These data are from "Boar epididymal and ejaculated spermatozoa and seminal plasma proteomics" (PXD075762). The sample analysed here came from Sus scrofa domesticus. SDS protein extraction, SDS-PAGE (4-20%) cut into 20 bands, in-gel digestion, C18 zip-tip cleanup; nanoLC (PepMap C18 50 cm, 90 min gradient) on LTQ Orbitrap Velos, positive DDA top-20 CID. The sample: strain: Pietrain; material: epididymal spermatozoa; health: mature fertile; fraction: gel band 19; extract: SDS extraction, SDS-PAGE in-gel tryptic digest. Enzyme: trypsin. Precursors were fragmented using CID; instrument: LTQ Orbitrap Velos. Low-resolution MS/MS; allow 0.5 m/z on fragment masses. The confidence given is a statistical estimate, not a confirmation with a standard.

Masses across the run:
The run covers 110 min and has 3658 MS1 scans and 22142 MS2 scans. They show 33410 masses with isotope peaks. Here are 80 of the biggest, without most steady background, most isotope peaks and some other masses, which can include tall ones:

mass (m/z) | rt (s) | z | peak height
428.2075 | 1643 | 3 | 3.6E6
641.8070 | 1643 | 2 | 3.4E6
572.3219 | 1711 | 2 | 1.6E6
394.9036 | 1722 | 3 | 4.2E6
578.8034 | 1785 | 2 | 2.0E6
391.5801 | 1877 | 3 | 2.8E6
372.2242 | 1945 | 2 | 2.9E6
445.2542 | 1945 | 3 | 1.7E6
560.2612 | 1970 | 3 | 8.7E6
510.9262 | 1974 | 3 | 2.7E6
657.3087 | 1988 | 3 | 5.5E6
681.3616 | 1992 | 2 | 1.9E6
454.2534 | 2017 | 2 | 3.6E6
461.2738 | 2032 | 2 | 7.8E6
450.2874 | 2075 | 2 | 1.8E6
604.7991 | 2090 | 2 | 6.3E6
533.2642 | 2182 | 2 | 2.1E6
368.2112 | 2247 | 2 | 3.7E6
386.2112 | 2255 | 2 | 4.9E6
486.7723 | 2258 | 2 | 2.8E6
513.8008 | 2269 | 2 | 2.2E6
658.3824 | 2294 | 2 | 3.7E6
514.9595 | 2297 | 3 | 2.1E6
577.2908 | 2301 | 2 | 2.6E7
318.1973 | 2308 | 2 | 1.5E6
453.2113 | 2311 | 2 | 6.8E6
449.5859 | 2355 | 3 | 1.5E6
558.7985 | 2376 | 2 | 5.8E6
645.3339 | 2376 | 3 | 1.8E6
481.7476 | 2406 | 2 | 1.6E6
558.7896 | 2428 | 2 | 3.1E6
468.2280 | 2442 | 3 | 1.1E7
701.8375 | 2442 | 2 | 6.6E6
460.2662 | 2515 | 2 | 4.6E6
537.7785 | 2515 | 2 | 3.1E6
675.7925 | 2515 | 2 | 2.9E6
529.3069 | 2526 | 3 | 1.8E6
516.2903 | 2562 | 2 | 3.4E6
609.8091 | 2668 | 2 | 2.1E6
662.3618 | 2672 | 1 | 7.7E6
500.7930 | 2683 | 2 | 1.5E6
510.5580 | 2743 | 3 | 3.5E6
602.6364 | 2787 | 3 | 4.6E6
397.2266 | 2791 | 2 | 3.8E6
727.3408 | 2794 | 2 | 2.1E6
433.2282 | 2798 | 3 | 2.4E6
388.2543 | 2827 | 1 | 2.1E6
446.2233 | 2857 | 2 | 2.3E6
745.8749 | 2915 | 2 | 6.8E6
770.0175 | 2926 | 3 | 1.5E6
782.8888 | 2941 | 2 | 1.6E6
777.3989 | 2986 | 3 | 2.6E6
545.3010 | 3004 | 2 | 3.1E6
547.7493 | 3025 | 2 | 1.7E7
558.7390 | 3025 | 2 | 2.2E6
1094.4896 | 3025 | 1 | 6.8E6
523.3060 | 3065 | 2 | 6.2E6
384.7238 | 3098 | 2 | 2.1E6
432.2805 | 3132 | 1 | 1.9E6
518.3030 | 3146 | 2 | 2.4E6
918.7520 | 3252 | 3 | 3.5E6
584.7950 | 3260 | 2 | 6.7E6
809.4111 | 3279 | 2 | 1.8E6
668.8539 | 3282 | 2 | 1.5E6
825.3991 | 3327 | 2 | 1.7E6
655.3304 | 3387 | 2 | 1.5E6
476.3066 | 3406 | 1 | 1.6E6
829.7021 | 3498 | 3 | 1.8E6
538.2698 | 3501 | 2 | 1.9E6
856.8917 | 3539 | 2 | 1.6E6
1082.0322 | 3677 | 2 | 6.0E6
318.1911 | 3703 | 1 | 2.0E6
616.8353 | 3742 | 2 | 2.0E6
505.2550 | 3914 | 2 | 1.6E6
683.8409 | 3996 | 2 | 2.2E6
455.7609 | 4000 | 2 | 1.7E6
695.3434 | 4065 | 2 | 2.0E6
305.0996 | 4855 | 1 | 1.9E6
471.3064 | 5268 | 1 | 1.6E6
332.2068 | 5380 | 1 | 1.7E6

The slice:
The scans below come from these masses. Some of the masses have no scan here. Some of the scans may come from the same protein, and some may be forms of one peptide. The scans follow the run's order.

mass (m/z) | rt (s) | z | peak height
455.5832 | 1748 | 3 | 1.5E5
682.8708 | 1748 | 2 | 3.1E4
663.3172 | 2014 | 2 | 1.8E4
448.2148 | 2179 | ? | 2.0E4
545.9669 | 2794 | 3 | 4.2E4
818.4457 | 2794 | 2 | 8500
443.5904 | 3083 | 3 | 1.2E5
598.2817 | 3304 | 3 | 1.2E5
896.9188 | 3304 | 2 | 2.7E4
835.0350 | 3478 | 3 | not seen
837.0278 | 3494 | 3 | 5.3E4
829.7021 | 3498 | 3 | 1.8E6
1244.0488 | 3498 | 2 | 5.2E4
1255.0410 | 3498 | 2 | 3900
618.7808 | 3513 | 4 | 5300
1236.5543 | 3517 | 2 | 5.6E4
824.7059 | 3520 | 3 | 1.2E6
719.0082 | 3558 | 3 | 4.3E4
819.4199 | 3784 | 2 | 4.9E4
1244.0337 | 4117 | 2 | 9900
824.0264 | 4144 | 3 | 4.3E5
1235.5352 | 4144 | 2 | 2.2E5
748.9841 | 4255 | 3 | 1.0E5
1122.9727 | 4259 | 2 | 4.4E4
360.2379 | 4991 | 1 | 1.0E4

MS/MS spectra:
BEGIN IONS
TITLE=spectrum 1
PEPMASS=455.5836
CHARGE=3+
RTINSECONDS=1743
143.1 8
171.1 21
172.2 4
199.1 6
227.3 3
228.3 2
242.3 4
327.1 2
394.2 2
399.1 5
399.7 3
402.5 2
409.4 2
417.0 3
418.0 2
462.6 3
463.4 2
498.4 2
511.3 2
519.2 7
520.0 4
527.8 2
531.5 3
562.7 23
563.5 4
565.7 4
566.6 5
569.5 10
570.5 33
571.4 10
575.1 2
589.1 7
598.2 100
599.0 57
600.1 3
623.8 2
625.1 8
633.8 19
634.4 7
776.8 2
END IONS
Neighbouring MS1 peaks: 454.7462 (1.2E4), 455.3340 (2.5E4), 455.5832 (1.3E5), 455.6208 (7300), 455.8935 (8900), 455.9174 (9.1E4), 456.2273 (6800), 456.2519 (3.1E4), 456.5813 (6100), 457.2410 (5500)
Peak assignments: {"143.1": "a2", "171.1": "b2", "242.3": "b3", "402.5": "y3", "462.6": "y7²⁺", "562.7": "y9²⁺", "598.2": "y10²⁺", "633.8": "y11²⁺"}
ID: VAASIM[Oxidation]NPYVKR (confident)
Protein: ATP synthase peripheral stalk subunit OSCP, mitochondrial (ATP5PO, Q2EN81)

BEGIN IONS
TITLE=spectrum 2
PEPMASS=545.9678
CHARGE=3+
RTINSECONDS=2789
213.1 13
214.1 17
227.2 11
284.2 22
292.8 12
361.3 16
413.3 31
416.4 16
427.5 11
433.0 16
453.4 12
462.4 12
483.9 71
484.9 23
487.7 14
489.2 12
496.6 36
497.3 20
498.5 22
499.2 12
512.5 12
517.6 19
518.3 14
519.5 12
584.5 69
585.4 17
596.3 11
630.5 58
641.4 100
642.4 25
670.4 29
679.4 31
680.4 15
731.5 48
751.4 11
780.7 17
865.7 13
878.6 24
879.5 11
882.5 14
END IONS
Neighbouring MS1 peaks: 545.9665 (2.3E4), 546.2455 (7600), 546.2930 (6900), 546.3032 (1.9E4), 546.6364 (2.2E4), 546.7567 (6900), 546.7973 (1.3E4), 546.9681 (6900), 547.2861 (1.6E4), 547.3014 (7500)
Peak assignments: {"292.8": "y5²⁺", "433.0": "b9-H2O²⁺", "483.9": "y9²⁺", "497.3": "y15³⁺", "498.5": "b10²⁺", "584.5": "y5", "585.4": "y5 iso1", "641.4": "y6", "670.4": "b7", "679.4": "b14-H2O²⁺", "882.5": "b9"}
ID: FTGHGVAPDIGPIINK (likely)
Protein: Sperm acrosome associated 4 (SPACA4, D5K890), if the peptide is right

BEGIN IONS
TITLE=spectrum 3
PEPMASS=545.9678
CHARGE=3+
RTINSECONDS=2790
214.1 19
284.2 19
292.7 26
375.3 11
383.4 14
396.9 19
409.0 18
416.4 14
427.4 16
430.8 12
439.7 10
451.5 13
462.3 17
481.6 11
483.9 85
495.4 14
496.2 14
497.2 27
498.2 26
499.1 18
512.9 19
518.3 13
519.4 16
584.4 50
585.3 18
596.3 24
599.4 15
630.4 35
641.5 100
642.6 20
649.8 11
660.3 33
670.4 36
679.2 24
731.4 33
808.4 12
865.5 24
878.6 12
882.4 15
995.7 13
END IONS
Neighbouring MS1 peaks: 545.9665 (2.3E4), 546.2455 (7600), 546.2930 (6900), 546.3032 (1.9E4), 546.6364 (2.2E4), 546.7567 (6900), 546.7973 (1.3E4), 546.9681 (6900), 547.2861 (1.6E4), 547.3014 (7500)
Peak assignments: {"292.7": "y5²⁺", "375.3": "b8-H2O²⁺", "483.9": "y9²⁺", "497.2": "y15³⁺", "519.4": "y10²⁺", "584.4": "y5", "585.3": "y5 iso1", "599.4": "b6", "641.5": "y6", "642.6": "y6 iso1", "670.4": "b7", "882.4": "b9", "995.7": "b10"}
ID: FTGHGVAPDIGPIINK (probable)
Protein: Sperm acrosome associated 4 (SPACA4, D5K890)

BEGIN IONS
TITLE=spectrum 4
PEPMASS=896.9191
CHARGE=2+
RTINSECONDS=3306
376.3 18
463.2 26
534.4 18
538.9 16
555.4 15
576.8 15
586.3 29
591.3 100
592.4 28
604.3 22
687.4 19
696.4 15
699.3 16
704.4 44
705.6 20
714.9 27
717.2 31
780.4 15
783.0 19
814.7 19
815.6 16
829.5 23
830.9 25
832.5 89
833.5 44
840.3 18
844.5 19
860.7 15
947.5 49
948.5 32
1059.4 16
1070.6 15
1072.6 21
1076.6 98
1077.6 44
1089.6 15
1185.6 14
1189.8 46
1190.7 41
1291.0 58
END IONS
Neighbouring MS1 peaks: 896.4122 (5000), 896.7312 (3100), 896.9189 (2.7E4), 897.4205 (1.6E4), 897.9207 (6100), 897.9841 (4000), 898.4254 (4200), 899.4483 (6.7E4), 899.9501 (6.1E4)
Peak assignments: {"463.2": "y3", "534.4": "y4", "538.9": "y9²⁺", "586.3": "b5-H2O", "591.3": "y5", "592.4": "y5 iso1", "604.3": "b5", "687.4": "y6-NH3", "699.3": "b6-H2O", "704.4": "y6", "705.6": "y6 iso1", "783.0": "y13²⁺", "829.5": "b7-NH3", "832.5": "y7", "833.5": "y7 iso1", "947.5": "y8", "948.5": "y8 iso1", "1076.6": "y9", "1077.6": "y9 iso1", "1089.6": "b9", "1185.6": "b10-NH3", "1189.8": "y10", "1190.7": "y10 iso1"}
ID: DLC[Carbamidomethyl]NTLEDQLGAC[Carbamidomethyl]KR (confident)
Protein: Beta-defensin-like domain-containing protein (A0A4X1TQ13)

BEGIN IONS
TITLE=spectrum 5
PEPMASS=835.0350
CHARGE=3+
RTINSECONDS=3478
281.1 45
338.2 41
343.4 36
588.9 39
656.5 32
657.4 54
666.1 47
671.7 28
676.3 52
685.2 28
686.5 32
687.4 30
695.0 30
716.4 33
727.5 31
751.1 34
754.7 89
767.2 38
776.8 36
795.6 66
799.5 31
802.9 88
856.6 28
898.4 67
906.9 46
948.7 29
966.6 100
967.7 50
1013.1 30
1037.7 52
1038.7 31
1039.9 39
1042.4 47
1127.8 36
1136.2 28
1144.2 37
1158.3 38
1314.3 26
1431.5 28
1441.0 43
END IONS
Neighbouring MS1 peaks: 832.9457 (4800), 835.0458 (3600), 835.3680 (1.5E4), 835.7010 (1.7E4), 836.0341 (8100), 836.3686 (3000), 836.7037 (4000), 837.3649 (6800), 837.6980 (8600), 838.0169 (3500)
Peak assignments: none
ID: not identified

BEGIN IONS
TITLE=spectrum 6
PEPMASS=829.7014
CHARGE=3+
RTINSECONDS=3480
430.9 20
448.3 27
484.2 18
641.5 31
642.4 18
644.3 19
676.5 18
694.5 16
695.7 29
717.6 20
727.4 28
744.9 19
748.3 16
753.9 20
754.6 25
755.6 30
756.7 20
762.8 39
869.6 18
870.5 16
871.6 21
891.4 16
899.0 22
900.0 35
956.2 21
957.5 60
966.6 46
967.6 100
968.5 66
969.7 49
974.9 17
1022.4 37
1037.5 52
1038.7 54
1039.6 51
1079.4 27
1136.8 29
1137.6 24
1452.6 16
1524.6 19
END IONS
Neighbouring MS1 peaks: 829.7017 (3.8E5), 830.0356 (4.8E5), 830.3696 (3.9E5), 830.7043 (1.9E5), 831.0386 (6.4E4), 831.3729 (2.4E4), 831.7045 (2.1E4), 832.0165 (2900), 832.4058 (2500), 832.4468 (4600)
Peak assignments: {"448.3": "b4", "641.5": "y6", "676.5": "b12²⁺", "694.5": "y14²⁺", "744.9": "y15²⁺", "754.6": "y7", "869.6": "y8", "956.2": "y18²⁺", "966.6": "y9", "1037.5": "y10", "1136.8": "y11", "1137.6": "y11 iso1"}
ID: C[Carbamidomethyl]GDDEDC[Carbamidomethyl]FTGHGVAPDIGPIINK (probable)
Protein: Sperm acrosome associated 4 (SPACA4, D5K890)

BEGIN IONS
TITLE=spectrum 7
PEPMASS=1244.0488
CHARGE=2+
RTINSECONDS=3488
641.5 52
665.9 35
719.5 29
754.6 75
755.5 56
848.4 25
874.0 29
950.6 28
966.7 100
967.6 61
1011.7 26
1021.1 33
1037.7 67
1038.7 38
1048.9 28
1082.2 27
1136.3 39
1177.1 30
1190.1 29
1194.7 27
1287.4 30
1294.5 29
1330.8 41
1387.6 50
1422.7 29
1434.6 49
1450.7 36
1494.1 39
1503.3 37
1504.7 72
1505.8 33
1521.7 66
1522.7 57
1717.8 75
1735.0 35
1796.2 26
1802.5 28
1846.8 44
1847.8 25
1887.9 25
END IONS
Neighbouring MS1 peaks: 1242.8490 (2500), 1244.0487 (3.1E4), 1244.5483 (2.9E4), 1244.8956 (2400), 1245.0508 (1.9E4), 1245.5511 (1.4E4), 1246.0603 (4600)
The same neutral mass as scan 6, at another charge and at about the same time. Recurring here: scan 6's y6, y7, y9 and y10.
Peak assignments: {"641.5": "y6", "665.9": "y13²⁺", "754.6": "y7", "966.7": "y9", "967.6": "y9 iso1", "1011.7": "y19-H2O²⁺", "1037.7": "y10", "1038.7": "y10 iso1", "1294.5": "b11", "1330.8": "y13", "1450.7": "b13", "1521.7": "b14", "1522.7": "b14 iso1", "1796.2": "y17", "1846.8": "b17", "1847.8": "b17 iso1"}
ID: C[Carbamidomethyl]GDDEDC[Carbamidomethyl]FTGHGVAPDIGPIINK (probable)
Protein: Sperm acrosome associated 4 (SPACA4, D5K890)

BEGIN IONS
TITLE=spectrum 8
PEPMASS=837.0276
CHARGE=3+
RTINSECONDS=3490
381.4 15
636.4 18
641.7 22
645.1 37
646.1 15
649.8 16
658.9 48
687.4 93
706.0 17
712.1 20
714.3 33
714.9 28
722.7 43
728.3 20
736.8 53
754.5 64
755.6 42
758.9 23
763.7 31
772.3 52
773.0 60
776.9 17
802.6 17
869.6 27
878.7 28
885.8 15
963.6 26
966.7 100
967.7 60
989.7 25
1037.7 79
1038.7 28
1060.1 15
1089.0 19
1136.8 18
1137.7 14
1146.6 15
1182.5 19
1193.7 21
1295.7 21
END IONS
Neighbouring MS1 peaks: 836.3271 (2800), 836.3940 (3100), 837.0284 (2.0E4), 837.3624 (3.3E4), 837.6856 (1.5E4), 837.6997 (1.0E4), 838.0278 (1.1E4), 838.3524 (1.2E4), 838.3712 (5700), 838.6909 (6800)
Compared with scan 7, this peptide measures about 21.98 Da heavier. Recurring here: scan 7's y7, y9 and y10.
Peak assignments: {"645.1": "y18³⁺", "649.8": "b11-H2O²⁺", "658.9": "b11²⁺", "687.4": "b12²⁺", "714.3": "b6", "736.8": "b13²⁺", "754.5": "y7", "772.3": "b14²⁺", "869.6": "y8", "878.7": "b16²⁺", "963.6": "b18²⁺", "966.7": "y9", "967.7": "y9 iso1", "1037.7": "y10", "1038.7": "y10 iso1", "1089.0": "y20²⁺", "1136.8": "y11", "1137.7": "y11 iso1", "1146.6": "y21²⁺", "1193.7": "y12"}
ID: C[Carbamidomethyl]GDDEDC[Carbamidomethyl]FTGHGVAPDIGPIINK + a sodium ion in place of a proton (+21.982 Da) (site open) (probable)
Protein: Sperm acrosome associated 4 (SPACA4, D5K890)

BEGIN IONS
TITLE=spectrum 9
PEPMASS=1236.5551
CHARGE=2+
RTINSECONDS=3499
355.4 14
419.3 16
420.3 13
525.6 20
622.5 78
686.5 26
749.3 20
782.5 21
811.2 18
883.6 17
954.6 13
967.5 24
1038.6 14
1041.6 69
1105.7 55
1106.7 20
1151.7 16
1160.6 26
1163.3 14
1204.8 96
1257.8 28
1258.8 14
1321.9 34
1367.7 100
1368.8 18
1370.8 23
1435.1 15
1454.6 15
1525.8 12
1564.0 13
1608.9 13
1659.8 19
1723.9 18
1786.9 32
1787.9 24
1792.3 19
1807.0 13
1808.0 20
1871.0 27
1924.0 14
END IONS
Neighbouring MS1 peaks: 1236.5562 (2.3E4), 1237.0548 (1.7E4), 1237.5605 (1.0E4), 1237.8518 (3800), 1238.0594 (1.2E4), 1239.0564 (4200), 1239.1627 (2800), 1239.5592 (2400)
Peak assignments: {"419.3": "y3", "686.5": "y6", "782.5": "y14²⁺", "1038.6": "b8", "1105.7": "y10", "1106.7": "y10 iso1", "1151.7": "b9", "1321.9": "y12", "1367.7": "b11", "1368.8": "b11 iso1", "1525.8": "b13", "1564.0": "y14", "1608.9": "b14-H2O", "1723.9": "y15", "1786.9": "b15", "1787.9": "b15 iso1", "1871.0": "y16", "1924.0": "b17-NH3"}
ID: VKDC[Carbamidomethyl]VFC[Carbamidomethyl]ELTDSATC[Carbamidomethyl]PGIPM[Oxidation]R (probable); VKDC[Carbamidomethyl]VFC[Carbamidomethyl]ELTDSATC[Carbamidomethyl]P[Oxidation]GIPMR (unlikely)
Localization is not certain.
Protein: Sperm acrosome associated 4 (SPACA4, D5K890)

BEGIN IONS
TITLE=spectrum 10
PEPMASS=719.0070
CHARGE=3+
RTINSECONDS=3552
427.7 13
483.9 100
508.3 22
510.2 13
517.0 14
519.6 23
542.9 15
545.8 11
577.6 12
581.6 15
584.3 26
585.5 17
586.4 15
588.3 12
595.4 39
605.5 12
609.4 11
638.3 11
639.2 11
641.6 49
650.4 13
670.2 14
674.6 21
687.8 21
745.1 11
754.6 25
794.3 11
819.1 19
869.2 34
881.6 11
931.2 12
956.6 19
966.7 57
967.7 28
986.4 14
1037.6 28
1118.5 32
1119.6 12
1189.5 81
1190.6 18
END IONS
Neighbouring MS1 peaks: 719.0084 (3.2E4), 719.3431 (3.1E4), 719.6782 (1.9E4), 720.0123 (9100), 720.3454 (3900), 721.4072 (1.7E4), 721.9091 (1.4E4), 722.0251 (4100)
Against scan 6, this peptide measures about 332.08 Da lighter. Recurring here: scan 6's y6, y7, y8, y9, y10 and y15²⁺.
Peak assignments: {"483.9": "y9²⁺", "519.6": "y10²⁺", "584.3": "y5", "595.4": "b11²⁺", "641.6": "y6", "745.1": "y15²⁺", "754.6": "y7", "869.2": "y8", "966.7": "y9", "967.7": "y9 iso1", "1037.6": "y10", "1118.5": "b10", "1119.6": "b10 iso1", "1189.5": "b11", "1190.6": "b11 iso1"}
ID: DEDC[Carbamidomethyl]FTGHGVAPDIGPIINK (probable)
Protein: Sperm acrosome associated 4 (SPACA4, D5K890)

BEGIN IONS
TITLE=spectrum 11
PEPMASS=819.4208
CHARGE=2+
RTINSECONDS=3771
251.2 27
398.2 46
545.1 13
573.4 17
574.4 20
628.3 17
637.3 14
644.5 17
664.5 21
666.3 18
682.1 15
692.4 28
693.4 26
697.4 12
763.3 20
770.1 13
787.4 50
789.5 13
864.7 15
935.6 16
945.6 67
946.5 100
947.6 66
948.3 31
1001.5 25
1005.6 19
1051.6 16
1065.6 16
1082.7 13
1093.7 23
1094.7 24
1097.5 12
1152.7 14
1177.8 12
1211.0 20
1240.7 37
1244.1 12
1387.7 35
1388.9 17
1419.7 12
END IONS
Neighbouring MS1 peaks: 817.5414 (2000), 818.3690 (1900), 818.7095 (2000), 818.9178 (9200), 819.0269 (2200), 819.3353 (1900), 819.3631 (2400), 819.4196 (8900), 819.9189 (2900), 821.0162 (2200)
Peak assignments: none
ID: no peptide assigned

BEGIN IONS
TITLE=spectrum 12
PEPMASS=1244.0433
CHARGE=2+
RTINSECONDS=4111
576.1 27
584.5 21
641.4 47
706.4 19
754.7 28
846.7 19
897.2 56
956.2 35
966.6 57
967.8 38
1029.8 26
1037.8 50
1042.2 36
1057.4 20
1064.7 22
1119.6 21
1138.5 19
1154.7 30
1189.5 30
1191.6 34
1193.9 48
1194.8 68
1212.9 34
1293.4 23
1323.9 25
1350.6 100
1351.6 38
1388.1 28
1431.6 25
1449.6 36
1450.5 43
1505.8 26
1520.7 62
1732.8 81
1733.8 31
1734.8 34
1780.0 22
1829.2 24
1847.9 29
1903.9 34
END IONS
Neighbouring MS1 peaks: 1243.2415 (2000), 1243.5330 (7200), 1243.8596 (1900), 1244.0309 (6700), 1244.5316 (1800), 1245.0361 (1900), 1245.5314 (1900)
Same neutral mass as scan 6, at another charge, but 11 min later. The peaks in common include scan 6's y6, y7, y9, y10 and y18²⁺.
Peak assignments: {"584.5": "y5", "641.4": "y6", "754.7": "y7", "956.2": "y18²⁺", "966.6": "y9", "967.8": "y9 iso1", "1037.8": "y10", "1193.9": "y12", "1388.1": "y14", "1450.5": "b13", "1903.9": "b18"}
ID: C[Carbamidomethyl]GDDEDC[Carbamidomethyl]FTGHGVAPDIGPIINK (probable)
Protein: Sperm acrosome associated 4 (SPACA4, D5K890)

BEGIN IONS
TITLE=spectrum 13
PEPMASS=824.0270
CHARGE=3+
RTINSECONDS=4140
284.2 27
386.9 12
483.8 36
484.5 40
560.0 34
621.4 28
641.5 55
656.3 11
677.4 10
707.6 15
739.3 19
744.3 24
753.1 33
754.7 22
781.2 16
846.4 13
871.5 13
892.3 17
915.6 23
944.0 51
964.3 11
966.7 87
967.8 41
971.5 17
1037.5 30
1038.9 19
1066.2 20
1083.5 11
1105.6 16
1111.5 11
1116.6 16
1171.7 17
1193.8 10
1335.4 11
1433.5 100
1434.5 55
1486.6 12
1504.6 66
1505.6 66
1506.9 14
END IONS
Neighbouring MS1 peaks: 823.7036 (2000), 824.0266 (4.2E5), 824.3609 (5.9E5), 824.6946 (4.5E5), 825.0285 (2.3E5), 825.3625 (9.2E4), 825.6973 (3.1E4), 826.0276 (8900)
Peak assignments: {"483.8": "y9²⁺", "641.5": "y6", "753.1": "b14²⁺", "754.7": "y7", "915.6": "b17²⁺", "944.0": "b18²⁺", "964.3": "b8-H2O", "966.7": "y9", "967.8": "y9 iso1", "1037.5": "y10", "1083.5": "b9", "1105.6": "b21²⁺", "1193.8": "y12", "1433.5": "b13", "1434.5": "b13 iso1", "1486.6": "b14-H2O", "1504.6": "b14", "1505.6": "b14 iso1"}
ID: C[Pyro-carbamidomethyl]GDDEDC[Carbamidomethyl]FTGHGVAPDIGPIINK (unlikely)
Protein: Sperm acrosome associated 4 (SPACA4, D5K890), if the peptide is right

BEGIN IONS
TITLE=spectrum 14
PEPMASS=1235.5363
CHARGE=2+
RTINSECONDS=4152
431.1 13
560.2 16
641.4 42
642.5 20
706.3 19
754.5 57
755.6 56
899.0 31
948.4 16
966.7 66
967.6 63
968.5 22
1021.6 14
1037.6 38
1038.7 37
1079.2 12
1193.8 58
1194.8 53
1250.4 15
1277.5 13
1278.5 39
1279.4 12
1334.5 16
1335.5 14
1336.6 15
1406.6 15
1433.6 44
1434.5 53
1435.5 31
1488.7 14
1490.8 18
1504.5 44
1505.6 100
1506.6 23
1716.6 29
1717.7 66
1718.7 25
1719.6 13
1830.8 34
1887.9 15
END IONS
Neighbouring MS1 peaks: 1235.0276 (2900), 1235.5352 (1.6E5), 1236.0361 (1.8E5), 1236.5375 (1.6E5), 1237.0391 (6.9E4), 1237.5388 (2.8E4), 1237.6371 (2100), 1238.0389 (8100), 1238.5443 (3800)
Peak assignments: {"431.1": "b4", "560.2": "b5", "641.4": "y6", "642.5": "y6 iso1", "754.5": "y7", "966.7": "y9", "1037.6": "y10", "1193.8": "y12", "1194.8": "y12 iso1", "1277.5": "b11", "1334.5": "b12", "1335.5": "b12 iso1", "1433.6": "b13", "1488.7": "y15", "1504.5": "b14", "1716.6": "b16"}
ID: C[Pyro-carbamidomethyl]GDDEDC[Carbamidomethyl]FTGHGVAPDIGPIINK (unlikely)
Protein: Sperm acrosome associated 4 (SPACA4, D5K890), if the peptide is right

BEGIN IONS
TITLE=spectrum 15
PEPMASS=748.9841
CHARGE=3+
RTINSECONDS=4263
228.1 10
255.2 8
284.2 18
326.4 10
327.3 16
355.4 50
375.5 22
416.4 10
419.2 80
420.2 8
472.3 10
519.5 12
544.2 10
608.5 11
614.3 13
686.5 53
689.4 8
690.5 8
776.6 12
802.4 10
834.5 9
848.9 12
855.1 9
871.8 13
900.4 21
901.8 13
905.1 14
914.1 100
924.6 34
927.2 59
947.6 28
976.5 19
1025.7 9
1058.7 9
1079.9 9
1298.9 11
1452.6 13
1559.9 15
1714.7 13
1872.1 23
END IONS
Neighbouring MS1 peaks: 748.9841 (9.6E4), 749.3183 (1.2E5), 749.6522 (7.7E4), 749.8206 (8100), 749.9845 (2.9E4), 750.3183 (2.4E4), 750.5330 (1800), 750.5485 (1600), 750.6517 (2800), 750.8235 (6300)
Relative to scan 9, this peptide measures about 227.17 Da lighter. Recurring here: scan 9's y3 and y6. Shifted by that mass: scan 9's b9 to 924.6 (b7 here), b15 to 1559.9 (b13 here).
Peak assignments: {"375.5": "b3", "419.2": "y3", "420.2": "y3 iso1", "614.3": "b10²⁺", "686.5": "y6", "905.1": "b16-H2O²⁺", "914.1": "b16²⁺", "924.6": "b7", "927.2": "y16-H2O²⁺", "947.6": "y8", "1025.7": "b8", "1559.9": "b13"}
ID: DC[Carbamidomethyl]VFC[Carbamidomethyl]ELTDSATC[Carbamidomethyl]PGIPM[Oxidation]R (probable)
Protein: Sperm acrosome associated 4 (SPACA4, D5K890)

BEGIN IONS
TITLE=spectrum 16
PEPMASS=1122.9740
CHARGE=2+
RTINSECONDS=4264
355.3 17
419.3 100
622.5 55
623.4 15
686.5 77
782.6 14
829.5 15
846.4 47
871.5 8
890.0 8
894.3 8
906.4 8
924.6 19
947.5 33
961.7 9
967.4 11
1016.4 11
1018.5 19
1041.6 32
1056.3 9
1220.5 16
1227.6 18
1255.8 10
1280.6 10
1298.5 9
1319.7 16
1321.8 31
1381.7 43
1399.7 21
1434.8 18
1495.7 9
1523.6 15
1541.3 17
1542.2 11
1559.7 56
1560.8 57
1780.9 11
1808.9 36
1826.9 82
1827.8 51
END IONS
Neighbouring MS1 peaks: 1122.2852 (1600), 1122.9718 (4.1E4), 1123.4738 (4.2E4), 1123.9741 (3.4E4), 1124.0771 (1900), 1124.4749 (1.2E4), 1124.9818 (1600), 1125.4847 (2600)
Same neutral mass as scan 15, at another charge and at about the same time. Recurring here: scan 15's b7, b13, y3, y6 and y8.
Peak assignments: {"419.3": "y3", "686.5": "y6", "782.6": "y14²⁺", "829.5": "y7-NH3", "846.4": "y7", "906.4": "b7-H2O", "924.6": "b7", "947.5": "y8", "1018.5": "y9", "1220.5": "y11", "1227.6": "b10", "1280.6": "b11-H2O", "1298.5": "b11", "1321.8": "y12", "1381.7": "b12-H2O", "1399.7": "b12", "1434.8": "y13", "1559.7": "b13", "1560.8": "b13 iso1", "1808.9": "b16-H2O", "1826.9": "b16", "1827.8": "b16 iso1"}
ID: DC[Carbamidomethyl]VFC[Carbamidomethyl]ELTDSATC[Carbamidomethyl]PGIPM[Oxidation]R (confident)
Protein: Sperm acrosome associated 4 (SPACA4, D5K890)

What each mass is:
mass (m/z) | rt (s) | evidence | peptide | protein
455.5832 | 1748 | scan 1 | VAASIM[Oxidation]NPYVKR | ATP5PO
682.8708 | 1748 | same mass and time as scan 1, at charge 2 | VAASIM[Oxidation]NPYVKR | ATP5PO
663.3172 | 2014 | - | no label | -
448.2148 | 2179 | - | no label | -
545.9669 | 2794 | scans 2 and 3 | FTGHGVAPDIGPIINK | SPACA4
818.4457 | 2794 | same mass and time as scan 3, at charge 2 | FTGHGVAPDIGPIINK | SPACA4
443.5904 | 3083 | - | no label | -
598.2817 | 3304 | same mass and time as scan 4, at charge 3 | DLC[Carbamidomethyl]NTLEDQLGAC[Carbamidomethyl]KR | Beta-defensin-like domain-containing protein (A0A4X1TQ13)
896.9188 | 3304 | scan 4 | DLC[Carbamidomethyl]NTLEDQLGAC[Carbamidomethyl]KR | Beta-defensin-like domain-containing protein (A0A4X1TQ13)
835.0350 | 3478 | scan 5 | no label | -
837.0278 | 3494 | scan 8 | C[Carbamidomethyl]GDDEDC[Carbamidomethyl]FTGHGVAPDIGPIINK + a sodium ion in place of a proton (+21.982 Da) (site open) | SPACA4
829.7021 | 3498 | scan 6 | C[Carbamidomethyl]GDDEDC[Carbamidomethyl]FTGHGVAPDIGPIINK | SPACA4
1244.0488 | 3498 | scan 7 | C[Carbamidomethyl]GDDEDC[Carbamidomethyl]FTGHGVAPDIGPIINK | SPACA4
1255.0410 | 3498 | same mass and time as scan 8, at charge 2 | C[Carbamidomethyl]GDDEDC[Carbamidomethyl]FTGHGVAPDIGPIINK with a sodium ion in place of a proton (+21.982 Da); the site is not settled | SPACA4
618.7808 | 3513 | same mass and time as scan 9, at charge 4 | VKDC[Carbamidomethyl]VFC[Carbamidomethyl]ELTDSATC[Carbamidomethyl]PGIPM[Oxidation]R (site uncertain) | SPACA4
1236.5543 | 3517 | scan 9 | VKDC[Carbamidomethyl]VFC[Carbamidomethyl]ELTDSATC[Carbamidomethyl]PGIPM[Oxidation]R (site uncertain) | SPACA4
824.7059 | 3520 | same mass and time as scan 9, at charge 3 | VKDC[Carbamidomethyl]VFC[Carbamidomethyl]ELTDSATC[Carbamidomethyl]PGIPM[Oxidation]R (site uncertain) | SPACA4
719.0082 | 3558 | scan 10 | DEDC[Carbamidomethyl]FTGHGVAPDIGPIINK | SPACA4
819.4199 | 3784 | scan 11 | no label | -
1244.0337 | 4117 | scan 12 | C[Carbamidomethyl]GDDEDC[Carbamidomethyl]FTGHGVAPDIGPIINK | SPACA4
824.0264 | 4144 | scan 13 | C[Pyro-carbamidomethyl]GDDEDC[Carbamidomethyl]FTGHGVAPDIGPIINK (only a guess) | SPACA4, if the peptide is right
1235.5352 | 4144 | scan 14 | C[Pyro-carbamidomethyl]GDDEDC[Carbamidomethyl]FTGHGVAPDIGPIINK (only a guess) | SPACA4, if the peptide is right
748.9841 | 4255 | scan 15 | DC[Carbamidomethyl]VFC[Carbamidomethyl]ELTDSATC[Carbamidomethyl]PGIPM[Oxidation]R | SPACA4
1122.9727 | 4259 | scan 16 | DC[Carbamidomethyl]VFC[Carbamidomethyl]ELTDSATC[Carbamidomethyl]PGIPM[Oxidation]R | SPACA4
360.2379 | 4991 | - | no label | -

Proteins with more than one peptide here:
- Scans 3, 6, 7, 8, 9, 10, 12, 15 and 16: 5 peptides of Sperm acrosome associated 4 (SPACA4, D5K890). These scans cover residues 20-63 of its 126 residues. Scans 2, 13 and 14 may belong here too.